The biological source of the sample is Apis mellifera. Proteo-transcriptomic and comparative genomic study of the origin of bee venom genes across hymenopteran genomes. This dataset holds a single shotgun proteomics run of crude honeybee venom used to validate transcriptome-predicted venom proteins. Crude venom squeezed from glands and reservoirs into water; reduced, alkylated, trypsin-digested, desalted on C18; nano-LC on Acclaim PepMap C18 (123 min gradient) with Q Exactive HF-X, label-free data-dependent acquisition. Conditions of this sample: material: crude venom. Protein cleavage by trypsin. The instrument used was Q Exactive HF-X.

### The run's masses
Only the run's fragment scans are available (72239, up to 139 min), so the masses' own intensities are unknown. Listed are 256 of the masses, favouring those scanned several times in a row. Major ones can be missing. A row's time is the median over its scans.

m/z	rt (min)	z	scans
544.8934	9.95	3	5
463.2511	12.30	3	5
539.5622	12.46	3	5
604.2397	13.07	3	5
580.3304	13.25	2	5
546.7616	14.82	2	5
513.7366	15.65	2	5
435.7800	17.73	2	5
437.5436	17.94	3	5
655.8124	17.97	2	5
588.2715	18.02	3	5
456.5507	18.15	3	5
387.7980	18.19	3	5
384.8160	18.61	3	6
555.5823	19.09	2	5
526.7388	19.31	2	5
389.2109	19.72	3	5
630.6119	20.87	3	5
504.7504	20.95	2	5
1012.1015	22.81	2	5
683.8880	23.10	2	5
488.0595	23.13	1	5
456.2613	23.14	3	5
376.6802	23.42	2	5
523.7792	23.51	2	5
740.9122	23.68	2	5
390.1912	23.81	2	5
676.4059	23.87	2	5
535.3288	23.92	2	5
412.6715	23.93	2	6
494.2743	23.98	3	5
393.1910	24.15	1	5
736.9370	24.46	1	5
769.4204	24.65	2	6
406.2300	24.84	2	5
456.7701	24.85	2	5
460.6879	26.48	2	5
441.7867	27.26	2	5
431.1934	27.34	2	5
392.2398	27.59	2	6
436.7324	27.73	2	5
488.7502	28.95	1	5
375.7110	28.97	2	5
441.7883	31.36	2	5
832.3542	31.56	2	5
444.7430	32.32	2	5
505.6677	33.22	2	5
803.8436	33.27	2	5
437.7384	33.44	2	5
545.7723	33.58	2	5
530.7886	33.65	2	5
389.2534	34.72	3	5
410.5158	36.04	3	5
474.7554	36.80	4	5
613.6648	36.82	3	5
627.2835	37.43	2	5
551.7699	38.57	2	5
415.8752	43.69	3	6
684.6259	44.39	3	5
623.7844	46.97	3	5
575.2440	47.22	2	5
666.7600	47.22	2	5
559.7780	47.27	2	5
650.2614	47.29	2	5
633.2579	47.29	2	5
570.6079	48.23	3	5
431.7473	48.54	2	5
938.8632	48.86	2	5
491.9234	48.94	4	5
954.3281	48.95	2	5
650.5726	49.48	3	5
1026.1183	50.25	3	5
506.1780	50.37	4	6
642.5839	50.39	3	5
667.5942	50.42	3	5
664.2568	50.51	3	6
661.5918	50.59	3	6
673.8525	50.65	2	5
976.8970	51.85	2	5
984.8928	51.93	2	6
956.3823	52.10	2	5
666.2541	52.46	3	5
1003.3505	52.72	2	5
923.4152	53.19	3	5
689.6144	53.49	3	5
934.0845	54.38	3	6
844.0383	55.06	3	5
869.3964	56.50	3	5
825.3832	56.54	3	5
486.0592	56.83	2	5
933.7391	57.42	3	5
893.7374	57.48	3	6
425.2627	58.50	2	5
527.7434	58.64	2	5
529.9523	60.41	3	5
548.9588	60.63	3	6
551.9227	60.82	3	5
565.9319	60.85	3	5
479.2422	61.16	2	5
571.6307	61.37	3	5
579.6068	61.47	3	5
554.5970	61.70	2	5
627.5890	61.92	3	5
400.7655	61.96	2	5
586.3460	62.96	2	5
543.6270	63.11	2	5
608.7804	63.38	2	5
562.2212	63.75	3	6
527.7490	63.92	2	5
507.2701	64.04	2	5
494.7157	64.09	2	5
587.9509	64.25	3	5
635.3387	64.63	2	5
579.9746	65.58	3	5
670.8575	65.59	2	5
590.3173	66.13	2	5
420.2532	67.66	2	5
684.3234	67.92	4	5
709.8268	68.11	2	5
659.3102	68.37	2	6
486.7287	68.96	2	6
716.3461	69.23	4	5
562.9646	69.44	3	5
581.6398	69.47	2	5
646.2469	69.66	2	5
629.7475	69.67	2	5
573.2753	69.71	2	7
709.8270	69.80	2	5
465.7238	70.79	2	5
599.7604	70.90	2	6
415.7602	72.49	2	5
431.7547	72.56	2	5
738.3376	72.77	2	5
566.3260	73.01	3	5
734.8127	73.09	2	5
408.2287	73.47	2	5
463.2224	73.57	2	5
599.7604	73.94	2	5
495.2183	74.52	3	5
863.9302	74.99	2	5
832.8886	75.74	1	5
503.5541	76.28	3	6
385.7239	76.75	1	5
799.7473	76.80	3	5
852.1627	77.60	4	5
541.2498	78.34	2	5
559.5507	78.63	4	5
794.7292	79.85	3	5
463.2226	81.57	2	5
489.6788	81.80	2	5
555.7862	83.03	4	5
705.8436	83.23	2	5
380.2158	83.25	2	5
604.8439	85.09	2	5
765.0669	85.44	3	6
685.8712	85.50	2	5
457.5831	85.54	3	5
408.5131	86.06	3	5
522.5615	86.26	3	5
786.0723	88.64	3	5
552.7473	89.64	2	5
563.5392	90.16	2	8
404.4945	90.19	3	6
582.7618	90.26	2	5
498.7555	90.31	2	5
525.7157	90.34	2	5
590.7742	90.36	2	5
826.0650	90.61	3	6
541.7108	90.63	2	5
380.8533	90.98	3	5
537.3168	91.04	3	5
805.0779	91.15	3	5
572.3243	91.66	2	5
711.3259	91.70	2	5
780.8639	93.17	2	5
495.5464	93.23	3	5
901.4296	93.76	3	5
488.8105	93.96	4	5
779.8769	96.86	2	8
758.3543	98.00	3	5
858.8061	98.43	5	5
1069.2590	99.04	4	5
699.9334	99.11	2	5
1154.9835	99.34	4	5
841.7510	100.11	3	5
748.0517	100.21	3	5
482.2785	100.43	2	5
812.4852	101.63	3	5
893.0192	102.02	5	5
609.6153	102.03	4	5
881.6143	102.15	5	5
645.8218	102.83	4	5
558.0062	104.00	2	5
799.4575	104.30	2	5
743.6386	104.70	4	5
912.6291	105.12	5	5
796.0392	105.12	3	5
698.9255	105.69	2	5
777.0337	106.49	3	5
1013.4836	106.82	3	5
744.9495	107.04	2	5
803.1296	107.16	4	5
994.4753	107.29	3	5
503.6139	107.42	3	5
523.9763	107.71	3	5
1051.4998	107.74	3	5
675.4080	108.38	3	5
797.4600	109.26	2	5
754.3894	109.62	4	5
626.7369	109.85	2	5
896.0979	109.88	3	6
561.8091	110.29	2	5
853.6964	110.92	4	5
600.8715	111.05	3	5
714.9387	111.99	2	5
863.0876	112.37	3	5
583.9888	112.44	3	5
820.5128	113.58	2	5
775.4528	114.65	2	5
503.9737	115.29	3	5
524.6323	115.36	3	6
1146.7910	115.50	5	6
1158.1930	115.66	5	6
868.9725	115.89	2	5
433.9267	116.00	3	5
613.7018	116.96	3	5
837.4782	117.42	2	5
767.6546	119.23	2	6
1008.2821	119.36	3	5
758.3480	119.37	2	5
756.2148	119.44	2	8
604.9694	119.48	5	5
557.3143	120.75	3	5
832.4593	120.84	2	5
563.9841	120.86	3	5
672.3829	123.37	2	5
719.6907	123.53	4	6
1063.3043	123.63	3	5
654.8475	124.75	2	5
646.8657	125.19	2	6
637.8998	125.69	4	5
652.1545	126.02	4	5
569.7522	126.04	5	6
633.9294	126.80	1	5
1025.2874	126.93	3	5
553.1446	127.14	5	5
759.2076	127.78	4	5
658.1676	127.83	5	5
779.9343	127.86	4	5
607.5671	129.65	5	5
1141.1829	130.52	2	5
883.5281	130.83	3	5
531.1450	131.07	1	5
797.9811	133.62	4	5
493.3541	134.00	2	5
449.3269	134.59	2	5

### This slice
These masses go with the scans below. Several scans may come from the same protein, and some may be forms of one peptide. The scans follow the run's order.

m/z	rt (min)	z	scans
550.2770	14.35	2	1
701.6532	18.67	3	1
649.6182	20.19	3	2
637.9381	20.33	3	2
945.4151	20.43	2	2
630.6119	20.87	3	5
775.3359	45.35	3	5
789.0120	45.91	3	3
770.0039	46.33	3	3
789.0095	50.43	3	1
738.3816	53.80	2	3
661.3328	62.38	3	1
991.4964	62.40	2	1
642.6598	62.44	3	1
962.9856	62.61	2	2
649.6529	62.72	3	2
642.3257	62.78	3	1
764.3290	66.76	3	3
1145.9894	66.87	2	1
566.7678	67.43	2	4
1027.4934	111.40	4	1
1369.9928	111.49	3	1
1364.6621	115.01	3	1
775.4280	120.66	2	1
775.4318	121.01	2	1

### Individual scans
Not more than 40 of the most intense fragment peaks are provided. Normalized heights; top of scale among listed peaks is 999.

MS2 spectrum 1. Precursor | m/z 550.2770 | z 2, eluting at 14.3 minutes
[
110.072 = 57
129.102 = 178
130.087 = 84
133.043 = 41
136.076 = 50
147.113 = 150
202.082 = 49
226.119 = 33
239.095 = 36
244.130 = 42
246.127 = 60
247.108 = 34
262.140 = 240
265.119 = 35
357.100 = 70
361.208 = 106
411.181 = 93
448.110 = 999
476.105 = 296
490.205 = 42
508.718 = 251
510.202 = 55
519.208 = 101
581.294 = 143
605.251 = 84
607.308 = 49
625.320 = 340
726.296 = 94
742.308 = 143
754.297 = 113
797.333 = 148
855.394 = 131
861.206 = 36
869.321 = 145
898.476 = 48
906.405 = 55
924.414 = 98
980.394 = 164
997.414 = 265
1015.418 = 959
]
Peak labels: nothing assigned
Assignment: unidentified

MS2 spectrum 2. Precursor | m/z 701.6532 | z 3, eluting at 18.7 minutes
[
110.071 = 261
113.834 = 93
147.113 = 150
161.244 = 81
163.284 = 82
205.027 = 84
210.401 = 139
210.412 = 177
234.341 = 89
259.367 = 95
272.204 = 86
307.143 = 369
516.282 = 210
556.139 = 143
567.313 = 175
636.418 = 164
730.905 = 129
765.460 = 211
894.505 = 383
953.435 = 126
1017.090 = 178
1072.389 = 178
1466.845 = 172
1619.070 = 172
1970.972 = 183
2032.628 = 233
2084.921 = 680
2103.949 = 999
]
Peak labels: 894.505 (b7), 307.143 (y2), 110.071 (Imm-H), 765.460 (b6), 516.282 (b8++), 1072.389 (y8), 636.418 (b5), 147.113 (y1)
Assignment: [Carbamidomethyl]-RIVPIEEHTQC[Carbamidomethyl]TC[Carbamidomethyl]DC[Carbamidomethyl]K
Confidence: less likely

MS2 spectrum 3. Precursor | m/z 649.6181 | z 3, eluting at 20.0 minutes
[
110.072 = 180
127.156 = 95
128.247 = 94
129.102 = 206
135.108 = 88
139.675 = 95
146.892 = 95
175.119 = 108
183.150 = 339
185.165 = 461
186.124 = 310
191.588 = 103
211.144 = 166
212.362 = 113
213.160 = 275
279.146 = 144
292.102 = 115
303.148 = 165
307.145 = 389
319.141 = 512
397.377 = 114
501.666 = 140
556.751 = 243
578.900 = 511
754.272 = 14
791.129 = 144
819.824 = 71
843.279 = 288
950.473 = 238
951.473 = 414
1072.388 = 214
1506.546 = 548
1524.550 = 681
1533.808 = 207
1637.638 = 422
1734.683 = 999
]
Peak labels: 1734.683 (y13), 1524.550 (y11), 1506.546 (y11-H2O), 578.900 (y13+++), 185.165 (a2), 1637.638 (y12), 307.145 (y2), 183.150 (int(PI-CO)), 843.279 (y6), 213.160 (b2), 1072.388 (y8), 129.102 (y1-H2O), 110.072 (Imm-H), 211.144 (int(PI)), 754.272 (y11-NH3++)
Assignment: IVPIEEH[Carbamidomethyl]TQC[Carbamidomethyl]TC[Carbamidomethyl]DC[Carbamidomethyl]K
Confidence: less likely
Competing matches: IVPIEE[Carbamidomethyl]HTQC[Carbamidomethyl]TC[Carbamidomethyl]DC[Carbamidomethyl]K (less likely); IVPIE[Carbamidomethyl]EHTQC[Carbamidomethyl]TC[Carbamidomethyl]DC[Carbamidomethyl]K (less likely)

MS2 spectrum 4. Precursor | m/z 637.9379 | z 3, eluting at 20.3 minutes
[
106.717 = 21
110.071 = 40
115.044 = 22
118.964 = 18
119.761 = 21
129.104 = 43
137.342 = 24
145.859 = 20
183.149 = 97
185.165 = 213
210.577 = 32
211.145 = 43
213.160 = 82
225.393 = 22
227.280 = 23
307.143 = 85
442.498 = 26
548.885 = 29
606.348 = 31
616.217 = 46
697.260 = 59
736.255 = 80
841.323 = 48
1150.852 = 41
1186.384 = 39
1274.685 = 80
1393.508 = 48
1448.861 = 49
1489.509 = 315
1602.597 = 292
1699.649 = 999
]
Peak labels: 1699.649 (y13), 1489.509 (y11), 1602.597 (y12), 185.165 (a2), 183.149 (int(PI-CO)), 307.143 (y2), 213.160 (b2), 736.255 (y11-H2O++), 841.323 (y13-H2O++), 616.217 (y9++), 129.104 (y1-H2O), 211.145 (int(PI)), 110.071 (Imm-H)
Assignment: IVPIEEHTQC[Carbamidomethyl]TC[Carbamidomethyl]DC[Carbamidomethyl]K, carrying a sodium ion in place of a proton (+21.982 Da) at an undetermined site
Confidence: about even

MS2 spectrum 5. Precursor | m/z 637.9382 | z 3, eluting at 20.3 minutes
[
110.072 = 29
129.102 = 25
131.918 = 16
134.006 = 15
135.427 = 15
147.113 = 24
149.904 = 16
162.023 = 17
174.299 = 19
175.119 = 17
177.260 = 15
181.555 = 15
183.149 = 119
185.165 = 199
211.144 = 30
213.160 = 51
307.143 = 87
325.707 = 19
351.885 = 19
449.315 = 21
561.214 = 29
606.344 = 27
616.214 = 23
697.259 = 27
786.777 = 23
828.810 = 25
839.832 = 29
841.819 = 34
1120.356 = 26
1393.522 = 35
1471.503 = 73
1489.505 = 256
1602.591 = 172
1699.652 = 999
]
Peak labels: 1699.652 (y13), 1489.505 (y11), 185.165 (a2), 1602.591 (y12), 183.149 (int(PI-CO)), 307.143 (y2), 1471.503 (y11-H2O), 213.160 (b2), 841.819 (y13-NH3++), 211.144 (int(PI)), 110.072 (Imm-H), 129.102 (y1-H2O), 147.113 (y1), 616.214 (y9++)
Assignment: IVPIEEHTQC[Carbamidomethyl]TC[Carbamidomethyl]DC[Carbamidomethyl]K plus a sodium ion in place of a proton (+21.982 Da), site not determined
Confidence: about even

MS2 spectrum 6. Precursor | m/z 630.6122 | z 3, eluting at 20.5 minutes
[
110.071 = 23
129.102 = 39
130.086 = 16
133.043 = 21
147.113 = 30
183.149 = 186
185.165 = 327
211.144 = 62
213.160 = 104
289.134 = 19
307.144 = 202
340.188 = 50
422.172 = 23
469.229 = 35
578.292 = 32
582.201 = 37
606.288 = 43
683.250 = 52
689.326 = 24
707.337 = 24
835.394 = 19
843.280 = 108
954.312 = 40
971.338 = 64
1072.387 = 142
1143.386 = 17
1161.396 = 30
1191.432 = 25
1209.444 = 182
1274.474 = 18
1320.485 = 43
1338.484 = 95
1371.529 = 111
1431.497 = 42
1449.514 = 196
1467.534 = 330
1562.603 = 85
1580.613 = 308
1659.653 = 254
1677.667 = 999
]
Peak labels: 1677.667 (y13), 1467.534 (y11), 185.165 (a2), 1580.613 (y12), 1659.653 (y13-H2O), 307.144 (y2), 1449.514 (y11-H2O), 183.149 (int(PI-CO)), 1209.444 (y9), 1072.387 (y8), 843.280 (y6), 213.160 (b2), 1338.484 (y10), 1562.603 (y12-H2O), 971.338 (y7), 211.144 (int(PI)), 683.250 (y5), 340.188 (int(PIE)), 606.288 (int(PIEEH)), 1320.485 (y10-H2O), 954.312 (y7-NH3), 129.102 (y1-H2O), 582.201 (y4), 469.229 (int(PIEE)), 147.113 (y1), 1191.432 (y9-H2O), 707.337 (int(PIEEHT)), 110.071 (Imm-H), 422.172 (y3), 133.043 (Imm-C(cam)), 289.134 (y2-H2O), 130.086 (y1-NH3)
Assignment: IVPIEEHTQC[Carbamidomethyl]TC[Carbamidomethyl]DC[Carbamidomethyl]K
Confidence: almost certain

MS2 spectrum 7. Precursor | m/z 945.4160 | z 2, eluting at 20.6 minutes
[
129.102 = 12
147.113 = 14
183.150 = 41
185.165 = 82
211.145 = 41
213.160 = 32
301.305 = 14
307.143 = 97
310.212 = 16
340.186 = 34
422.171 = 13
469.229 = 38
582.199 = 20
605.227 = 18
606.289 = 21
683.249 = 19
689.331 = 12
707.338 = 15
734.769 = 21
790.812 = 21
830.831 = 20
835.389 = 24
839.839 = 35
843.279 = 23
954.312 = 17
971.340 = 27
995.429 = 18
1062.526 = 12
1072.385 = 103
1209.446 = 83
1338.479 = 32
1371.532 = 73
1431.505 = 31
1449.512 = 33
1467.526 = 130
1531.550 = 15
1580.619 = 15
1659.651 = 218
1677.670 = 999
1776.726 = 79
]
The same neutral mass as scan 6, in a different charge state and at about the same time. Recurring here: scan 6's y6, y7, y8, y9, y10, y11, y12 and y13.
Peak labels: 1677.670 (y13), 1659.651 (y13-H2O), 1467.526 (y11), 1072.385 (y8), 307.143 (y2), 1209.446 (y9), 185.165 (a2), 1776.726 (y14), 183.150 (int(PI-CO)), 211.145 (int(PI)), 469.229 (int(PIEE)), 340.186 (int(PIE)), 1449.512 (y11-H2O), 213.160 (b2), 1338.479 (y10), 971.340 (y7), 843.279 (y6), 606.289 (int(PIEEH)), 790.812 (y12++), 582.199 (y4), 830.831 (y13-NH3++), 683.249 (y5), 605.227 (y9++), 954.312 (y7-NH3), 310.212 (b3), 1580.619 (y12), 707.338 (int(PIEEHT)), 147.113 (y1), 422.171 (y3), 129.102 (y1-H2O)
Assignment: IVPIEEHTQC[Carbamidomethyl]TC[Carbamidomethyl]DC[Carbamidomethyl]K
Confidence: almost certain

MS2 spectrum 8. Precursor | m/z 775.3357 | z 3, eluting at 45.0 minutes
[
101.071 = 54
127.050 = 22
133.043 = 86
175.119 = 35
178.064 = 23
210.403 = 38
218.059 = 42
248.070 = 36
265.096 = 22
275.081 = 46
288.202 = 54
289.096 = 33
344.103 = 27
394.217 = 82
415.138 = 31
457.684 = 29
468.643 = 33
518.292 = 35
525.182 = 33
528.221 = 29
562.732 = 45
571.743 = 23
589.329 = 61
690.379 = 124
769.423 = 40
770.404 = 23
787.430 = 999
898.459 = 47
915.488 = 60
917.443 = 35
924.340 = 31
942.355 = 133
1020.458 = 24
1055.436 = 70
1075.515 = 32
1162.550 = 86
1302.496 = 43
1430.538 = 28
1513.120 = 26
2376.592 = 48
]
Peak labels: 787.430 (y7), 690.379 (y6), 1162.550 (y10), 133.043 (a1), 394.217 (y7++), 589.329 (y5), 915.488 (y8), 101.071 (Imm-Q), 288.202 (y2), 898.459 (y8-NH3), 275.081 (b3), 218.059 (b2), 769.423 (y7-H2O), 248.070 (int(SC[Carbamidomethyl])), 175.119 (y1), 518.292 (y4), 525.182 (b9++), 289.096 (int(C[Carbamidomethyl]Q)), 468.643 (b8++), 1075.515 (y9), 415.138 (int(C[Carbamidomethyl]TH[Oxidation])), 770.404 (y7-NH3)
Assignment: C[Carbamidomethyl]GGC[Carbamidomethyl]C[Carbamidomethyl]TH[Oxidation]SLLSC[Carbamidomethyl]QPTATEIR
Confidence: more likely than not

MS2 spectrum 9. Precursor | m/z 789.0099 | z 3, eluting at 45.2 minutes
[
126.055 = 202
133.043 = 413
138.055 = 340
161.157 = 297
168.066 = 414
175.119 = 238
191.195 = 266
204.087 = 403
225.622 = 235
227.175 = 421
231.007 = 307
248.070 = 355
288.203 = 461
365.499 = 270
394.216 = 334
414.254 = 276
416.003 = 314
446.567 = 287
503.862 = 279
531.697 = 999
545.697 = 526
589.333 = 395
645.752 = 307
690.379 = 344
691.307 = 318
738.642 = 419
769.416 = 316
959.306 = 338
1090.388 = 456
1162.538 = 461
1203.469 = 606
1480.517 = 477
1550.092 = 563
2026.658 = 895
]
Peak labels: 1203.469 (b10), 545.697 (b9++), 288.203 (y2), 1090.388 (b9), 133.043 (Imm-C(cam)), 589.333 (y5), 690.379 (y6), 394.216 (y7++), 769.416 (y7-H2O), 645.752 (b11++), 175.119 (y1)
Assignment: [Carbamidomethyl]-C[Carbamidomethyl]GGC[Carbamidomethyl]C[Carbamidomethyl]THSLLSC[Carbamidomethyl]QPTATEIR
Confidence: less likely
Competing matches: C[Carbamidomethyl]GGC[Carbamidomethyl]C[Carbamidomethyl]TH[Carbamidomethyl]SLLSC[Carbamidomethyl]QPTATEIR (less likely)

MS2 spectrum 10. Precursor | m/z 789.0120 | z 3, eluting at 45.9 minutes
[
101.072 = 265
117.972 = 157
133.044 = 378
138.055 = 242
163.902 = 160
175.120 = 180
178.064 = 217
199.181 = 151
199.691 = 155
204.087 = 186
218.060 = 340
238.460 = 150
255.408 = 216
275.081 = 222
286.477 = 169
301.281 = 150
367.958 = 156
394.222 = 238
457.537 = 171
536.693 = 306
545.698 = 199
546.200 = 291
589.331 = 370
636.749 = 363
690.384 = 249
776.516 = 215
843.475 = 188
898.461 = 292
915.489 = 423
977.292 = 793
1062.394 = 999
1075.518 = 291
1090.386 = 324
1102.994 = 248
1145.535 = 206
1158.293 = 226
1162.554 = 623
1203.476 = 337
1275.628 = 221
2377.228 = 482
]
Peak labels: 1062.394 (a9), 977.292 (b8), 1162.554 (y10), 915.489 (y8), 133.044 (a1), 589.331 (y5), 636.749 (b11-H2O++), 218.060 (b2), 1203.476 (b10), 1090.386 (b9), 536.693 (b9-H2O++), 898.461 (y8-NH3), 1075.518 (y9), 101.072 (Imm-Q), 690.384 (y6), 1102.994 (y19++), 394.222 (y7++), 275.081 (b3), 1275.628 (y11), 1145.535 (y10-NH3), 545.698 (b9++), 175.120 (y1)
Assignment: C[Carbamidomethyl]GGC[Carbamidomethyl]C[Carbamidomethyl]TH[Carbamidomethyl]SLLSC[Carbamidomethyl]QPTATEIR
Confidence: more likely than not
Competing matches: [Carbamidomethyl]-C[Carbamidomethyl]GGC[Carbamidomethyl]C[Carbamidomethyl]THSLLSC[Carbamidomethyl]QPTATEIR (less likely)

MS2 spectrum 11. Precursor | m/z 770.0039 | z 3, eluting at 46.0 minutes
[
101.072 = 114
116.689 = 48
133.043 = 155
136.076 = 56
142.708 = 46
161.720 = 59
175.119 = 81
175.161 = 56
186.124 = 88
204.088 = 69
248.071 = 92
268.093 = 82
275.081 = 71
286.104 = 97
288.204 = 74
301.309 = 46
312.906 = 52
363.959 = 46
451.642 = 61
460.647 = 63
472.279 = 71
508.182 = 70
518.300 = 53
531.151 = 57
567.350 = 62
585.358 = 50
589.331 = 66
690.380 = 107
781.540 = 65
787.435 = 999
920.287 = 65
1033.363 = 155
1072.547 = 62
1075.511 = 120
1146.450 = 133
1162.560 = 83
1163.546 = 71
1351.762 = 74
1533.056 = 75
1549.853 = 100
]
Peak labels: 787.435 (y7), 1033.363 (b9), 133.043 (a1), 1146.450 (b10), 1075.511 (y9), 101.072 (Imm-Q), 690.380 (y6), 248.071 (int(SC[Carbamidomethyl])), 1162.560 (y10), 175.119 (y1), 288.204 (y2), 275.081 (b3), 508.182 (b9-H2O++), 589.331 (y5), 920.287 (b8), 460.647 (b8++), 451.642 (b8-H2O++), 518.300 (y4)
Assignment: C[Carbamidomethyl]GGC[Carbamidomethyl]C[Carbamidomethyl]THSLLSC[Carbamidomethyl]QPTATEIR
Confidence: almost certain

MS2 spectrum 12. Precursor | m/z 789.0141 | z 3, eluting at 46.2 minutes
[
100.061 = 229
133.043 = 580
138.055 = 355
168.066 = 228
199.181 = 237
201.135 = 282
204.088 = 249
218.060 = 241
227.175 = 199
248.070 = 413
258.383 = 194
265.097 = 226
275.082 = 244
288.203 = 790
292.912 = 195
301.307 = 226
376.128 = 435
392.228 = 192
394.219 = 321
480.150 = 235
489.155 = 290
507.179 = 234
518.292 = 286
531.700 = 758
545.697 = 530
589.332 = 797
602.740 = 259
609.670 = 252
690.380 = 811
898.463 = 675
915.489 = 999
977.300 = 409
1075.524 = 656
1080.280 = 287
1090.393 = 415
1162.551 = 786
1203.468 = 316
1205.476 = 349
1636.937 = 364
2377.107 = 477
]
Peak labels: 915.489 (y8), 690.380 (y6), 589.332 (y5), 288.203 (y2), 1162.551 (y10), 898.463 (y8-NH3), 1075.524 (y9), 133.043 (a1), 545.697 (b9++), 376.128 (int(SC[Carbamidomethyl]Q)), 1090.393 (b9), 248.070 (int(SC[Carbamidomethyl])), 977.300 (b8), 394.219 (y7++), 1203.468 (b10), 489.155 (b8++), 518.292 (y4), 275.082 (b3), 218.060 (b2), 199.181 (int(LL-CO)), 480.150 (b8-H2O++), 227.175 (int(LL))
Assignment: C[Carbamidomethyl]GGC[Carbamidomethyl]C[Carbamidomethyl]TH[Carbamidomethyl]SLLSC[Carbamidomethyl]QPTATEIR
Confidence: about even
Competing matches: [Carbamidomethyl]-C[Carbamidomethyl]GGC[Carbamidomethyl]C[Carbamidomethyl]THSLLSC[Carbamidomethyl]QPTATEIR (less likely)

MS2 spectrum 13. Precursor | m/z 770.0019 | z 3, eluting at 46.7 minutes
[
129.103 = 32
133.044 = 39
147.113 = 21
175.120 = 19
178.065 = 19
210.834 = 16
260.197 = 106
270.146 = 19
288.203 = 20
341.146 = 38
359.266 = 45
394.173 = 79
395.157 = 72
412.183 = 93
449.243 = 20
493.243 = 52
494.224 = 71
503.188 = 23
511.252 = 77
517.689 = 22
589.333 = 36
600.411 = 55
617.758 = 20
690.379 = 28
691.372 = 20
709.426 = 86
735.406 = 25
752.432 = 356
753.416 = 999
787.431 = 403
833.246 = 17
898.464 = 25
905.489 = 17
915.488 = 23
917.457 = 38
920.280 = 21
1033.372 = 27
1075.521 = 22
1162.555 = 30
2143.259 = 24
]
The same precursor as scan 11. Recurring here: that scan's b9, y1, y2, y5, y6, y7, y9 and y10.
Peak labels: 787.431 (y7), 133.044 (a1), 589.333 (y5), 1162.555 (y10), 690.379 (y6), 1033.372 (b9), 898.464 (y8-NH3), 915.488 (y8), 1075.521 (y9), 920.280 (b8), 449.243 (y8-H2O++), 288.203 (y2), 270.146 (int(PTA)), 175.120 (y1), 833.246 (b7)
Assignment: C[Carbamidomethyl]GGC[Carbamidomethyl]C[Carbamidomethyl]THSLLSC[Carbamidomethyl]QPTATEIR
Confidence: almost certain

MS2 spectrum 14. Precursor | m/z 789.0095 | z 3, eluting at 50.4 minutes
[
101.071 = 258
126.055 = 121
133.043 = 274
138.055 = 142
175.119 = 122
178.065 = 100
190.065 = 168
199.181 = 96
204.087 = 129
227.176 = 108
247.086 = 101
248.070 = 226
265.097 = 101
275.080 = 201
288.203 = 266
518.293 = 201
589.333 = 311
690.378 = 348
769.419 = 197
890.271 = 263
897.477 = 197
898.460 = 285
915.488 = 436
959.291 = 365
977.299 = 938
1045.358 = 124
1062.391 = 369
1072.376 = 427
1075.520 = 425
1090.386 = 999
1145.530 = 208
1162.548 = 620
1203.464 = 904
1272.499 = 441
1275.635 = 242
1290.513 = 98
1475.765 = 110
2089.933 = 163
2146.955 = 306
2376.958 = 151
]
Peak labels: 1090.386 (b9), 977.299 (b8), 1203.464 (b10), 1162.548 (y10), 1272.499 (b11-H2O), 915.488 (y8), 1072.376 (b9-H2O), 1075.520 (y9), 1062.391 (a9), 959.291 (b8-H2O), 690.378 (y6), 589.333 (y5), 898.460 (y8-NH3), 133.043 (a1), 288.203 (y2), 890.271 (b7), 101.071 (Imm-Q), 1275.635 (y11), 248.070 (int(SC[Carbamidomethyl])), 1145.530 (y10-NH3), 518.293 (y4), 275.080 (b3), 897.477 (y8-H2O), 769.419 (y7-H2O), 190.065 (a2), 175.119 (y1), 1475.765 (y13), 227.176 (int(LL)), 247.086 (a3), 1290.513 (b11), 199.181 (int(LL-CO))
Assignment: C[Carbamidomethyl]GGC[Carbamidomethyl]C[Carbamidomethyl]TH[Carbamidomethyl]SLLSC[Carbamidomethyl]QPTATEIR
Confidence: less likely
Competing matches: [Carbamidomethyl]-C[Carbamidomethyl]GGC[Carbamidomethyl]C[Carbamidomethyl]THSLLSC[Carbamidomethyl]QPTATEIR (less likely)

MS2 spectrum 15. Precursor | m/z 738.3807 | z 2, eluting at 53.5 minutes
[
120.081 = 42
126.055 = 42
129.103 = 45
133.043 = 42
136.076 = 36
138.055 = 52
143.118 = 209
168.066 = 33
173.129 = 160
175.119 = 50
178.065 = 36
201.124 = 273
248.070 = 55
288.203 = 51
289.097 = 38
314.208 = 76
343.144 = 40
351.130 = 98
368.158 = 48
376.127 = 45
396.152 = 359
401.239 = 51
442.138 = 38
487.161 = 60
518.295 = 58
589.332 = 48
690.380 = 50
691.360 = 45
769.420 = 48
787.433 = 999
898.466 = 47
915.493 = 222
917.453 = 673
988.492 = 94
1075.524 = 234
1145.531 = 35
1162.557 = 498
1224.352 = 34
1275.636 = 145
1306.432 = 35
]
Compared with scan 13, this peptide measures about 832.24 Da lighter. Shared peaks include scan 13's y1, y2, y5, y6, y7, y8, y9 and y10.
Peak labels: 787.433 (y7), 1162.557 (y10), 201.124 (b2), 1075.524 (y9), 915.493 (y8), 173.129 (a2), 1275.636 (y11), 314.208 (b3), 518.295 (y4), 248.070 (int(SC[Carbamidomethyl])), 401.239 (b4), 288.203 (y2), 690.380 (y6), 175.119 (y1), 769.420 (y7-H2O), 589.332 (y5), 898.466 (y8-NH3), 376.127 (int(SC[Carbamidomethyl]Q)), 133.043 (Imm-C(cam)), 289.097 (int(C[Carbamidomethyl]Q)), 1145.531 (y10-NH3)
Assignment: SLLSC[Carbamidomethyl]QPTATEIR
Confidence: almost certain

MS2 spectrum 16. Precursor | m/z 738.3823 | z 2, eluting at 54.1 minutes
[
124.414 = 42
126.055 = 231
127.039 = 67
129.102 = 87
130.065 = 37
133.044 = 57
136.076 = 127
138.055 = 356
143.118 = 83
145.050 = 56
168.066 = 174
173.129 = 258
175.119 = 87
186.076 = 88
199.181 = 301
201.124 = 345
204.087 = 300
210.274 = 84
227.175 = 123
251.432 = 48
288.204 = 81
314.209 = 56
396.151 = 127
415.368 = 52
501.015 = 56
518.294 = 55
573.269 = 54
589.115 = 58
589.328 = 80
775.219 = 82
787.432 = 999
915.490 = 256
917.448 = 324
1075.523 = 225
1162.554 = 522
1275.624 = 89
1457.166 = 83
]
Same precursor as scan 15. Shared peaks include scan 15's y1, y2, y4, y5, y7, y8, y9 and y10.
Peak labels: 787.432 (y7), 1162.554 (y10), 201.124 (b2), 199.181 (int(LL-CO)), 173.129 (a2), 915.490 (y8), 1075.523 (y9), 227.175 (int(LL)), 175.119 (y1), 288.204 (y2), 589.328 (y5), 133.044 (Imm-C(cam)), 314.209 (b3), 518.294 (y4), 573.269 (y10-NH3++)
Assignment: SLLSC[Carbamidomethyl]QPTATEIR
Confidence: almost certain

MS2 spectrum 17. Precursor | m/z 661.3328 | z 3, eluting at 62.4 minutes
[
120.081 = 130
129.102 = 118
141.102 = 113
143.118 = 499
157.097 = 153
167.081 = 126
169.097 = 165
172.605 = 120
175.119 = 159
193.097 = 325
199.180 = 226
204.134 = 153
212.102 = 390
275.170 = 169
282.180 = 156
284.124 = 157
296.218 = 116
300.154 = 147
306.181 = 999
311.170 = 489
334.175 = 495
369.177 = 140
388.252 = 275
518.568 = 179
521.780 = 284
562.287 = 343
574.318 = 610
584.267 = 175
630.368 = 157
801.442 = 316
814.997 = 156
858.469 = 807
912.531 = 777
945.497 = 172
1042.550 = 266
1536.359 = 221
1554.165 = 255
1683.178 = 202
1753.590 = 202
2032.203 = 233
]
Peak labels: nothing assigned
Assignment: not identified

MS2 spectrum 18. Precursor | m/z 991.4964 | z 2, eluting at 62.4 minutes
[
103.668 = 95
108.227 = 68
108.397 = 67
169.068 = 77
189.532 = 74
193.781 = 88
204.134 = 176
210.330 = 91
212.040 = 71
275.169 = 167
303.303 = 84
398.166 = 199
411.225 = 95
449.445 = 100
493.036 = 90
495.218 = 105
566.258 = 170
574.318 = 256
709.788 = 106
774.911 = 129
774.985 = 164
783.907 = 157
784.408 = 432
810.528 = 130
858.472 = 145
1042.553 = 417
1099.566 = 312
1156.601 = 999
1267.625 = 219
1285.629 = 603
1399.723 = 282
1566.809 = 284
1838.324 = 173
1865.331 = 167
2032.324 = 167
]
Peak labels: nothing assigned
Assignment: no reliable match

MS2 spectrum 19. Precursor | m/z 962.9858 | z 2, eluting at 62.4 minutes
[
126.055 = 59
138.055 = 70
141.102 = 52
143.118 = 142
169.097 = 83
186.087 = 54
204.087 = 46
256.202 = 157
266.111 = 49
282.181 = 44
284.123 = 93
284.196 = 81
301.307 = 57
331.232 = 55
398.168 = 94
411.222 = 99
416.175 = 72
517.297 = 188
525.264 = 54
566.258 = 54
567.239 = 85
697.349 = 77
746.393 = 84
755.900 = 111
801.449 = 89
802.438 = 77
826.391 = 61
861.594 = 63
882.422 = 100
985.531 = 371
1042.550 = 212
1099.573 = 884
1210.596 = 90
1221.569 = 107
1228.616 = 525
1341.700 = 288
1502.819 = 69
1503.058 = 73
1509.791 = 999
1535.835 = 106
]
Peak labels: 1509.791 (y17), 1099.573 (y13), 1228.616 (y14), 985.531 (y11), 1341.700 (y15), 1042.550 (y12), 517.297 (y5), 411.222 (int(PALE)), 398.168 (b4-H2O), 284.123 (b3-H2O), 1210.596 (y14-H2O), 801.449 (y9), 567.239 (b6-NH3), 746.393 (y17-H2O++), 169.097 (int(PA)), 697.349 (b7), 416.175 (b4), 826.391 (b8), 331.232 (y3), 186.087 (int(AN)), 566.258 (b6-H2O), 525.264 (int(PALEGG)), 141.102 (int(PA-CO)), 282.181 (int(PAL))
Assignment: ETANPALEGGPSGGGIGELAK
Confidence: highly likely

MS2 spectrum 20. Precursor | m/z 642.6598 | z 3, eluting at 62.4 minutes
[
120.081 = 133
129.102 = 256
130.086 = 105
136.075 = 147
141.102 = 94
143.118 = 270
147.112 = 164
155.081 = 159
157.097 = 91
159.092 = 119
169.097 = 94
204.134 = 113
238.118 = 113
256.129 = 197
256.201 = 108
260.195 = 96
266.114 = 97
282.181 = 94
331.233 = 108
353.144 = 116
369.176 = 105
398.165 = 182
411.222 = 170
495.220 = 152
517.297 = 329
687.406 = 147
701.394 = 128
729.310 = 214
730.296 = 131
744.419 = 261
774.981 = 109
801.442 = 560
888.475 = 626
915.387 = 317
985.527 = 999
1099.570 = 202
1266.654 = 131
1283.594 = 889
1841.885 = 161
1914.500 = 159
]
Peak labels: 985.527 (y11), 888.475 (y10), 801.442 (y9), 517.297 (y5), 744.419 (y8), 129.102 (y1-H2O), 1099.570 (y13), 398.165 (b4-H2O), 411.222 (int(PALE)), 147.112 (y1), 155.081 (int(GP)), 495.220 (b5-H2O), 687.406 (y7), 331.233 (y3), 130.086 (y1-NH3), 282.181 (int(PAL)), 169.097 (int(PA)), 141.102 (int(PA-CO))
Assignment: ETANPALEGGPSGGGIGELAK with an M+1 precursor
Confidence: highly likely

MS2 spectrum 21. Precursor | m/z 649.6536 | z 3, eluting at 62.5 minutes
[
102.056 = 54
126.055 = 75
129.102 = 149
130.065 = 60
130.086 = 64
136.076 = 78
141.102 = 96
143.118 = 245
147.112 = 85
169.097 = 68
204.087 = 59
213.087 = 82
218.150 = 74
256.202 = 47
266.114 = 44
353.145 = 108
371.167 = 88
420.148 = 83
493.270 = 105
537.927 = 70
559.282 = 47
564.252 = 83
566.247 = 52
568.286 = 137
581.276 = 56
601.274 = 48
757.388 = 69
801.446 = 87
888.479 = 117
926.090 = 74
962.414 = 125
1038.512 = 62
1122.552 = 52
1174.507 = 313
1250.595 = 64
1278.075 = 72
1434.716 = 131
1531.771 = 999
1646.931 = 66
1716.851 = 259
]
Peak labels: 1531.771 (y17), 1716.851 (y19), 129.102 (y1-H2O), 1434.716 (y16), 962.414 (b10), 888.479 (y10), 493.270 (y11++), 141.102 (int(PA-CO)), 801.446 (y9), 147.112 (y1), 213.087 (b2-H2O), 218.150 (y2), 757.388 (y17-H2O++), 169.097 (int(PA)), 1250.595 (y14), 130.086 (y1-NH3), 102.056 (a1)
Assignment: ETANPALEGGPSGGGIGELAK and a sodium ion in place of a proton (+21.982 Da), position not fixed by the fragments
Confidence: about even

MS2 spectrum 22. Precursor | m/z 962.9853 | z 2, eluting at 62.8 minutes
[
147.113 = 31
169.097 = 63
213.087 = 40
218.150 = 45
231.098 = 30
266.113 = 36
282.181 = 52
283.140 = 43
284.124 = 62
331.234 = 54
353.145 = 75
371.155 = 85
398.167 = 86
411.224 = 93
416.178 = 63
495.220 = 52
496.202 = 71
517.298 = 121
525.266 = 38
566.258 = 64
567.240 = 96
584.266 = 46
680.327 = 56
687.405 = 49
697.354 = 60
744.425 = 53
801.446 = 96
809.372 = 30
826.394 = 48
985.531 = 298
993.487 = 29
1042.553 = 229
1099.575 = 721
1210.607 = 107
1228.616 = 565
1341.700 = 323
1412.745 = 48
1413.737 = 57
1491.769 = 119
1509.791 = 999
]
The same precursor as scan 19 and at about the same time. Shared peaks include scan 19's y5, y9, y11, y12, y13, y14, y15 and y17.
Peak labels: 1509.791 (y17), 1099.575 (y13), 1228.616 (y14), 1341.700 (y15), 985.531 (y11), 1042.553 (y12), 517.298 (y5), 1491.769 (y17-H2O), 1210.607 (y14-H2O), 801.446 (y9), 567.240 (b6-NH3), 411.224 (int(PALE)), 398.167 (b4-H2O), 496.202 (b5-NH3), 566.258 (b6-H2O), 169.097 (int(PA)), 416.178 (b4), 284.124 (b3-H2O), 697.354 (b7), 1413.737 (y16 M+1), 680.327 (b7-NH3), 331.234 (y3), 744.425 (y8), 495.220 (b5-H2O), 282.181 (int(PAL)), 687.405 (y7), 1412.745 (y16), 826.394 (b8), 584.266 (b6), 218.150 (y2), 283.140 (int(ANP)), 213.087 (b2-H2O), 525.266 (int(PALEGG)), 147.113 (y1), 231.098 (b2), 809.372 (b8-NH3)
Assignment: ETANPALEGGPSGGGIGELAK
Confidence: almost certain

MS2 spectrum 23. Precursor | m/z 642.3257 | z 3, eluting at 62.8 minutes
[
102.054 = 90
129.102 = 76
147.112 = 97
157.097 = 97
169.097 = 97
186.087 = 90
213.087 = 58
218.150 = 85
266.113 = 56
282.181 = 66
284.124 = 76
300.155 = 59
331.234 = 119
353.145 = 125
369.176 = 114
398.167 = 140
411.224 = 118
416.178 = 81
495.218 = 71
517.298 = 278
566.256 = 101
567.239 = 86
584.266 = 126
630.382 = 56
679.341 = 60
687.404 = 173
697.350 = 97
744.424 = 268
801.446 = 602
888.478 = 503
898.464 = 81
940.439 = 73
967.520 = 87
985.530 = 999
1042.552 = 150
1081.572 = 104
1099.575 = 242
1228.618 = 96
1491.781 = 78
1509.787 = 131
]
The same neutral mass as scan 22, at another charge and at about the same time. Recurring here: that scan's y7, y8, y9, y11, y12, y13, y14 and y17.
Peak labels: 985.530 (y11), 801.446 (y9), 888.478 (y10), 517.298 (y5), 744.424 (y8), 1099.575 (y13), 687.404 (y7), 1042.552 (y12), 398.167 (b4-H2O), 1509.787 (y17), 584.266 (b6), 331.234 (y3), 411.224 (int(PALE)), 1081.572 (y13-H2O), 566.256 (b6-H2O), 147.112 (y1), 169.097 (int(PA)), 697.350 (b7), 1228.618 (y14), 186.087 (int(AN)), 102.054 (a1), 967.520 (y11-H2O), 567.239 (b6-NH3), 218.150 (y2), 416.178 (b4), 898.464 (y20++), 1491.781 (y17-H2O), 284.124 (b3-H2O), 129.102 (y1-H2O), 940.439 (b10), 495.218 (b5-H2O), 282.181 (int(PAL)), 679.341 (b7-H2O), 300.155 (int(LEG)), 213.087 (b2-H2O), 630.382 (y6)
Assignment: ETANPALEGGPSGGGIGELAK
Confidence: almost certain

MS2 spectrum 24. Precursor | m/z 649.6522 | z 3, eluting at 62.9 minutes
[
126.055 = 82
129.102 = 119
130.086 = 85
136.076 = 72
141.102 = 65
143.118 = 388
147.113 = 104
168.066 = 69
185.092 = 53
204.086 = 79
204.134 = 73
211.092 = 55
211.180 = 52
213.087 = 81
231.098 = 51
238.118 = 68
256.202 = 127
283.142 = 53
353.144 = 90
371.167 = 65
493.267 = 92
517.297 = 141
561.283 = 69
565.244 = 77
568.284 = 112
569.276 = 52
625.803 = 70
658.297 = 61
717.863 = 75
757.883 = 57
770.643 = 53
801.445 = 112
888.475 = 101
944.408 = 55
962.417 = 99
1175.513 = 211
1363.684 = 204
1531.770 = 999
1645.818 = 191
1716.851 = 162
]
Compared with scan 19, the neutral mass is about 21.98 Da heavier. Recurring here: scan 19's y5 and y9. Moved by the same mass: that scan's y15 to 1363.684, y17 to 1531.770.
Peak labels: 1531.770 (y17), 1363.684 (y15), 1645.818 (y18), 1716.851 (y19), 517.297 (y5), 129.102 (y1-H2O), 801.445 (y9), 147.113 (y1), 888.475 (y10), 962.417 (b10), 493.267 (y11++), 130.086 (y1-NH3), 213.087 (b2-H2O), 717.863 (y16++), 625.803 (y14++), 757.883 (y17-NH3++), 944.408 (b10-H2O), 185.092 (int(PS)), 283.142 (int(ANP)), 231.098 (b2)
Assignment: ETANPALEGGPSGGGIGELAK + a sodium ion in place of a proton (+21.982 Da) (site open)
Confidence: highly likely

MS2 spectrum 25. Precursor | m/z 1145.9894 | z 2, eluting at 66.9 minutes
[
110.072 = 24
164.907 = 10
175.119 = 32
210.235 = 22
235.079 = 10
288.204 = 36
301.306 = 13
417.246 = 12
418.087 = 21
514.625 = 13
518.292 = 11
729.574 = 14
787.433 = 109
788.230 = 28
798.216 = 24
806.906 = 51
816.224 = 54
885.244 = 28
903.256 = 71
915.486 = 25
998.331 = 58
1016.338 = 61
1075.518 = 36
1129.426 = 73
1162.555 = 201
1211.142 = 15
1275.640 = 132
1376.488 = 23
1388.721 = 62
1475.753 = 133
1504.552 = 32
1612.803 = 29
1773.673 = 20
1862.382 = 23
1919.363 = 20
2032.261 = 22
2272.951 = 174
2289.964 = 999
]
Against scan 13, the neutral mass is about 17.02 Da lighter. Recurring here: scan 13's y1, y2, y7, y8, y9 and y10. Moved by the same mass: scan 13's b7 to 816.224, b8 to 903.256, b9 to 1016.338.
Peak labels: 1162.555 (y10), 1475.753 (y13), 1275.640 (y11), 787.433 (y7), 1129.426 (b10), 903.256 (b8), 1388.721 (y12), 1016.338 (b9), 998.331 (b9-H2O), 816.224 (b7), 806.906 (y14++), 288.204 (y2), 1075.518 (y9), 175.119 (y1), 1504.552 (b13), 1612.803 (y14), 885.244 (b8-H2O), 788.230 (a7), 915.486 (y8), 110.072 (Imm-H), 798.216 (b7-H2O), 1376.488 (b12), 418.087 (b4), 1773.673 (b16), 417.246 (y3), 518.292 (y4)
Assignment: C[Pyro-carbamidomethyl]GGC[Carbamidomethyl]C[Carbamidomethyl]THSLLSC[Carbamidomethyl]QPTATEIR
Confidence: more likely than not

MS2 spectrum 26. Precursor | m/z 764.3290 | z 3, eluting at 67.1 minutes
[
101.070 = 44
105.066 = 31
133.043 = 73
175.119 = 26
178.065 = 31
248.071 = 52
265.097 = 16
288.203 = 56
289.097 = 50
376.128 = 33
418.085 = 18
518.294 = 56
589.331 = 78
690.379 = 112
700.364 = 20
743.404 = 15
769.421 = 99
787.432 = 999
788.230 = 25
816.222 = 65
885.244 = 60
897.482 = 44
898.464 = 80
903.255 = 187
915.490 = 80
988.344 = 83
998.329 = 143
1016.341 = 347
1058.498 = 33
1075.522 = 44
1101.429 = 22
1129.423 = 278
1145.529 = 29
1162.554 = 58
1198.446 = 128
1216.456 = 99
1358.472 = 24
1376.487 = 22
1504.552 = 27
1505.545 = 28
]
Relative to scan 13, the neutral mass is about 17.02 Da lighter. Shared peaks include that scan's y1, y2, y5, y6, y7, y8, y9 and y10. Moved by the same mass: that scan's b7 to 816.222, b8 to 903.255, b9 to 1016.341.
Peak labels: 787.432 (y7), 1016.341 (b9), 1129.423 (b10), 903.255 (b8), 998.329 (b9-H2O), 1198.446 (b11-H2O), 690.379 (y6), 769.421 (y7-H2O), 1216.456 (b11), 988.344 (a9), 898.464 (y8-NH3), 915.490 (y8), 589.331 (y5), 133.043 (Imm-C(cam)), 816.222 (b7), 885.244 (b8-H2O), 1162.554 (y10), 288.203 (y2), 518.294 (y4), 248.071 (int(SC[Carbamidomethyl])), 289.097 (int(C[Carbamidomethyl]Q)), 897.482 (y8-H2O), 101.070 (Imm-Q), 1075.522 (y9), 376.128 (int(SC[Carbamidomethyl]Q)), 1058.498 (y9-NH3), 1145.529 (y10-NH3), 1505.545 (b13 M+1), 1504.552 (b13), 175.119 (y1), 788.230 (a7), 1358.472 (b12-H2O), 1376.487 (b12), 1101.429 (a10), 418.085 (b4)
Assignment: C[Pyro-carbamidomethyl]GGC[Carbamidomethyl]C[Carbamidomethyl]THSLLSC[Carbamidomethyl]QPTATEIR
Confidence: more likely than not

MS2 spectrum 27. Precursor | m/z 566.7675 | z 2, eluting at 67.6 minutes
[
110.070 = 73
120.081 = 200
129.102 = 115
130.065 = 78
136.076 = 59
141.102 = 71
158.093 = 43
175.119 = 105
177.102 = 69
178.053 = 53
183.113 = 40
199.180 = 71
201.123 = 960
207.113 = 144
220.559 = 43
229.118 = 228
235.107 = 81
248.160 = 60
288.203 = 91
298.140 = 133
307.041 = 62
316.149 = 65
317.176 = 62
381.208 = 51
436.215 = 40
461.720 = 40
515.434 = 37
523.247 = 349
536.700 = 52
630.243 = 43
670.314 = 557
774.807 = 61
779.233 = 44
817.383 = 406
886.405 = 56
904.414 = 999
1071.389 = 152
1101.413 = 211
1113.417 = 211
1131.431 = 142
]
Peak labels: 904.414 (y8), 201.123 (a2), 670.314 (y6), 817.383 (y7), 523.247 (y5), 229.118 (b2), 120.081 (Imm-F), 207.113 (int(SF-CO)), 298.140 (b3-H2O), 175.119 (y1), 235.107 (int(SF)), 316.149 (b3), 886.405 (y8-H2O), 158.093 (y1-NH3), 436.215 (y4)
Assignment: DISFFSSSSR
Confidence: almost certain

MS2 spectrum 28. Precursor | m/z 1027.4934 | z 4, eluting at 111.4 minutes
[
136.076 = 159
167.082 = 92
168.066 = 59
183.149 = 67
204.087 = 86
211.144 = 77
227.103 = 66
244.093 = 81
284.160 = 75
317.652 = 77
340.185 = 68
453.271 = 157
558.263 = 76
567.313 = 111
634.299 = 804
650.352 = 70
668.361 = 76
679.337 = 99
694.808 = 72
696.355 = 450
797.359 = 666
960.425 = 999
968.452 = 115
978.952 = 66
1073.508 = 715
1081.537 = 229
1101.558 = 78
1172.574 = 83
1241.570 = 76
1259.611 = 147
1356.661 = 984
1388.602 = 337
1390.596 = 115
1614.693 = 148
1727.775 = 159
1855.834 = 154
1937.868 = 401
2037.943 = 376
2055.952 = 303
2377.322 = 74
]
Peak labels: 960.425 (y7), 1356.661 (y11), 634.299 (y5), 1073.508 (y8), 797.359 (y6), 696.355 (int(PLLENE)), 2037.943 (b18-H2O), 1388.602 (b12), 2055.952 (b18), 1081.537 (b10), 1727.775 (b15), 136.076 (Imm-Y), 453.271 (int(PLLE)), 1855.834 (b16), 1614.693 (b14), 1259.611 (y10), 968.452 (b9), 567.313 (int(PLLEN)), 1172.574 (y9), 244.093 (int(EN)), 211.144 (int(PL)), 317.652 (y5++), 668.361 (int(PELQTV)), 558.263 (b5), 1241.570 (b11), 284.160 (int(PSV)), 694.808 (b12++), 340.185 (int(PEL)), 183.149 (int(PL-CO)), 227.103 (int(PE)), 978.952 (b17++)
Assignment: SNAERPNQALC[Carbamidomethyl]M[Oxidation]PELQTVPLLENEPSVIYYPTC[Carbamidomethyl]TR
Confidence: almost certain

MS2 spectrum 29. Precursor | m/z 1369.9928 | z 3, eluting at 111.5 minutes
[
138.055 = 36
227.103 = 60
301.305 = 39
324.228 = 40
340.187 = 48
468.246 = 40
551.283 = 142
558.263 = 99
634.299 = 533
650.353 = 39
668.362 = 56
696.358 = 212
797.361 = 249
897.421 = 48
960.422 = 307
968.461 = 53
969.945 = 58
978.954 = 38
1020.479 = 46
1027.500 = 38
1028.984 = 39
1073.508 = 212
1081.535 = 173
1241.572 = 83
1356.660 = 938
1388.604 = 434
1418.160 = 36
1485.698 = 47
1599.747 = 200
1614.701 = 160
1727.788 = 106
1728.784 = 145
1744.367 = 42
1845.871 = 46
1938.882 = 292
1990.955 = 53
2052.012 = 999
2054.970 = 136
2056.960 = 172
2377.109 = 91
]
Peak labels: 2052.012 (y17), 1356.660 (y11), 634.299 (y5), 1388.604 (b12), 960.422 (y7), 1938.882 (b17-H2O), 797.361 (y6), 696.358 (int(PLLENE)), 1073.508 (y8), 1599.747 (y13), 1081.535 (b10), 1614.701 (b14), 1728.784 (y14), 1727.788 (b15), 558.263 (b5), 1241.572 (b11), 227.103 (int(PE)), 969.945 (b17-H2O++), 668.362 (int(PELQTV)), 968.461 (b9), 340.187 (int(PEL)), 897.421 (b8), 1485.698 (y12), 468.246 (int(PELQ)), 324.228 (int(PLL)), 978.954 (b17++)
Assignment: SNAERPNQALC[Carbamidomethyl]M[Oxidation]PELQTVPLLENEPSVIYYPTC[Carbamidomethyl]TR with an M+1 precursor
Confidence: highly likely

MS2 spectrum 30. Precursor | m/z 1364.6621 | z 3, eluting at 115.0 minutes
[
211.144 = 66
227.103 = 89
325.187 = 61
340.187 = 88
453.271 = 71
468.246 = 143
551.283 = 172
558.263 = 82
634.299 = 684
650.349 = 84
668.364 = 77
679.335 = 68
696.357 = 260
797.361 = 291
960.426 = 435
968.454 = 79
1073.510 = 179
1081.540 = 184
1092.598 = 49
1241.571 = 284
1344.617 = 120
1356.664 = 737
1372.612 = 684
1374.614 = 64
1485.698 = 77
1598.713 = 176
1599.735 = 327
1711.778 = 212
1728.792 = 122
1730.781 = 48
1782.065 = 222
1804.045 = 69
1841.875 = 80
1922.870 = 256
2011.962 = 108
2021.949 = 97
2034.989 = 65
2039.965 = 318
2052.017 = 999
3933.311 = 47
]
Peak labels: 2052.017 (y17), 1356.664 (y11), 634.299 (y5), 1372.612 (b12), 960.426 (y7), 1599.735 (y13), 2039.965 (b18), 797.361 (y6), 1241.571 (b11), 696.357 (int(PLLENE)), 1711.778 (b15), 1081.540 (b10), 1073.510 (y8), 1598.713 (b14), 468.246 (int(PELQ)), 1728.792 (y14), 1344.617 (a12), 2011.962 (a18), 2021.949 (b18-H2O), 227.103 (int(PE)), 340.187 (int(PEL)), 558.263 (b5), 1841.875 (y15), 968.454 (b9), 668.364 (int(PELQTV)), 1485.698 (y12), 453.271 (int(PLLE)), 211.144 (int(PL)), 2034.989 (y17-NH3)
Assignment: SNAERPNQALC[Carbamidomethyl]MPELQTVPLLENEPSVIYYPTC[Carbamidomethyl]TR with an M+1 precursor
Confidence: almost certain

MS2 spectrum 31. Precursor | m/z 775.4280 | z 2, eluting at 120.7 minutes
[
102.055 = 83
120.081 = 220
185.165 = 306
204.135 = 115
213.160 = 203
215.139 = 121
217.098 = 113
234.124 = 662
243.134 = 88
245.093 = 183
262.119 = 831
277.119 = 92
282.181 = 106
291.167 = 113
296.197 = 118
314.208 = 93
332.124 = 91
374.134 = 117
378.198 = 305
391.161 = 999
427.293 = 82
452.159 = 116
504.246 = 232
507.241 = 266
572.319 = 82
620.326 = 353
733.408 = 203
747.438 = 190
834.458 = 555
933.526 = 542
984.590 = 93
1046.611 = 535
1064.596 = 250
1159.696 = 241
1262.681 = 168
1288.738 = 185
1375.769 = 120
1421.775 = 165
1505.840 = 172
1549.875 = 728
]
Peak labels: 391.161 (b3), 262.119 (b2), 234.124 (a2), 834.458 (y8), 933.526 (y9), 1046.611 (y10), 620.326 (y6), 185.165 (int(LV-CO)), 378.198 (y4), 507.241 (y5), 1159.696 (y11), 504.246 (b4), 120.081 (Imm-F), 213.160 (int(LV)), 733.408 (y7), 1288.738 (y12), 245.093 (b2-NH3), 215.139 (int(TI)), 296.197 (int(LVT-H2O)), 374.134 (b3-NH3), 204.135 (y2), 291.167 (y3), 314.208 (int(LVT)), 277.119 (int(FE)), 243.134 (int(EI)), 102.055 (Imm-E), 427.293 (int(ILVT))
Assignment: NFEILVTILESSGK
Confidence: almost certain

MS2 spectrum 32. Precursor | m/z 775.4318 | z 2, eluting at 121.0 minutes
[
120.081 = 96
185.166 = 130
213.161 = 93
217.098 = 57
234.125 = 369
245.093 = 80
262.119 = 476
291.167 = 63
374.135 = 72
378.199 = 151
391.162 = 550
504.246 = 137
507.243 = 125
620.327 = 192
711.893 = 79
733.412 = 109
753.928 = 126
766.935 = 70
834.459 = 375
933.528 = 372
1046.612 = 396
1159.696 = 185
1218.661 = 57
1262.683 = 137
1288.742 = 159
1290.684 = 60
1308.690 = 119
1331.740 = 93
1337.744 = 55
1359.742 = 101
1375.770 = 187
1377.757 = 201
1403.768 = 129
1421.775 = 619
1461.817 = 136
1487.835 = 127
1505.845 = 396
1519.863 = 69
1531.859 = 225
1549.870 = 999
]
Same precursor as scan 31 and at about the same time. Recurring here: scan 31's y5, y6, y7, y8, y9, y10, y11 and y12.
Peak labels: 391.162 (b3), 262.119 (b2), 1046.612 (y10), 834.459 (y8), 933.528 (y9), 234.125 (a2), 620.327 (y6), 1159.696 (y11), 1288.742 (y12), 378.199 (y4), 504.246 (b4), 185.166 (int(LV-CO)), 507.243 (y5), 733.412 (y7), 120.081 (Imm-F), 213.161 (int(LV)), 245.093 (b2-NH3), 374.135 (b3-NH3), 291.167 (y3)
Assignment: NFEILVTILESSGK
Confidence: almost certain

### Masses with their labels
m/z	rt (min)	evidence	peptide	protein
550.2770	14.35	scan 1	unlabelled	-
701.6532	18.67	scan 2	[Carbamidomethyl]-RIVPIEEHTQC[Carbamidomethyl]TC[Carbamidomethyl]DC[Carbamidomethyl]K (only a guess)	Uncharacterized protein LOC408666 (A0A7M7M3X6), if the peptide is right
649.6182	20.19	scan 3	IVPIEEH[Carbamidomethyl]TQC[Carbamidomethyl]TC[Carbamidomethyl]DC[Carbamidomethyl]K (only a guess)	Uncharacterized protein LOC408666 (A0A7M7M3X6), if the peptide is right
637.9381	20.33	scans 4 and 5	IVPIEEHTQC[Carbamidomethyl]TC[Carbamidomethyl]DC[Carbamidomethyl]K + a sodium ion in place of a proton (+21.982 Da) (site open) (only a guess)	Uncharacterized protein LOC408666 (A0A7M7M3X6), if the peptide is right
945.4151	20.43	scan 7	IVPIEEHTQC[Carbamidomethyl]TC[Carbamidomethyl]DC[Carbamidomethyl]K	Uncharacterized protein LOC408666 (A0A7M7M3X6)
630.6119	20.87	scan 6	IVPIEEHTQC[Carbamidomethyl]TC[Carbamidomethyl]DC[Carbamidomethyl]K	Uncharacterized protein LOC408666 (A0A7M7M3X6)
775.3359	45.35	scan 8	C[Carbamidomethyl]GGC[Carbamidomethyl]C[Carbamidomethyl]TH[Oxidation]SLLSC[Carbamidomethyl]QPTATEIR (uncertain)	Uncharacterized protein LOC408666 (A0A7M7M3X6), if the peptide is right
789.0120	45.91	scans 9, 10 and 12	C[Carbamidomethyl]GGC[Carbamidomethyl]C[Carbamidomethyl]TH[Carbamidomethyl]SLLSC[Carbamidomethyl]QPTATEIR (uncertain)	Uncharacterized protein LOC408666 (A0A7M7M3X6), if the peptide is right
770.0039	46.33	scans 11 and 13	C[Carbamidomethyl]GGC[Carbamidomethyl]C[Carbamidomethyl]THSLLSC[Carbamidomethyl]QPTATEIR	Uncharacterized protein LOC408666 (A0A7M7M3X6)
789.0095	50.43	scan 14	C[Carbamidomethyl]GGC[Carbamidomethyl]C[Carbamidomethyl]TH[Carbamidomethyl]SLLSC[Carbamidomethyl]QPTATEIR (only a guess)	Uncharacterized protein LOC408666 (A0A7M7M3X6), if the peptide is right
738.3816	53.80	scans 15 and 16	SLLSC[Carbamidomethyl]QPTATEIR	Uncharacterized protein LOC408666 (A0A7M7M3X6)
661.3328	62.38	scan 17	unlabelled	-
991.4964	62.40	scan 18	unlabelled	-
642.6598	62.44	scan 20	ETANPALEGGPSGGGIGELAK with an M+1 precursor	Uncharacterized protein LOC408666 (A0A7M7M3X6)
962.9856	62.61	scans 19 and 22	ETANPALEGGPSGGGIGELAK	Uncharacterized protein LOC408666 (A0A7M7M3X6)
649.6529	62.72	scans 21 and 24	ETANPALEGGPSGGGIGELAK + a sodium ion in place of a proton (+21.982 Da) (site open)	Uncharacterized protein LOC408666 (A0A7M7M3X6)
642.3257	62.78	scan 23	ETANPALEGGPSGGGIGELAK	Uncharacterized protein LOC408666 (A0A7M7M3X6)
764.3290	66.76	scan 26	C[Pyro-carbamidomethyl]GGC[Carbamidomethyl]C[Carbamidomethyl]THSLLSC[Carbamidomethyl]QPTATEIR (uncertain)	Uncharacterized protein LOC408666 (A0A7M7M3X6), if the peptide is right
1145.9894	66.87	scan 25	C[Pyro-carbamidomethyl]GGC[Carbamidomethyl]C[Carbamidomethyl]THSLLSC[Carbamidomethyl]QPTATEIR (uncertain)	Uncharacterized protein LOC408666 (A0A7M7M3X6), if the peptide is right
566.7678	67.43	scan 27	DISFFSSSSR	Uncharacterized protein LOC408666 (A0A7M7M3X6)
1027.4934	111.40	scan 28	SNAERPNQALC[Carbamidomethyl]M[Oxidation]PELQTVPLLENEPSVIYYPTC[Carbamidomethyl]TR	Uncharacterized protein LOC408666 (A0A7M7M3X6)
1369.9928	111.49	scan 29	SNAERPNQALC[Carbamidomethyl]M[Oxidation]PELQTVPLLENEPSVIYYPTC[Carbamidomethyl]TR with an M+1 precursor	Uncharacterized protein LOC408666 (A0A7M7M3X6)
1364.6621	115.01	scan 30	SNAERPNQALC[Carbamidomethyl]MPELQTVPLLENEPSVIYYPTC[Carbamidomethyl]TR with an M+1 precursor	Uncharacterized protein LOC408666 (A0A7M7M3X6)
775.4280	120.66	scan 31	NFEILVTILESSGK	Uncharacterized protein LOC408666 (A0A7M7M3X6)
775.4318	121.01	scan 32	NFEILVTILESSGK	Uncharacterized protein LOC408666 (A0A7M7M3X6)

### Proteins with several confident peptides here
- Scans 6, 7, 11, 13, 15, 16, 19, 20, 22, 23, 24, 27, 28, 29, 30, 31 and 32: 7 peptides of Uncharacterized protein LOC408666 (408666, A0A7M7M3X6). These scans cover residues 46-66, 93-102, 109-143, 147-180 and 188-202 of its 318 residues. Scans 2, 3, 4, 5, 8, 9, 10, 12, 14, 21, 25 and 26 may belong here too.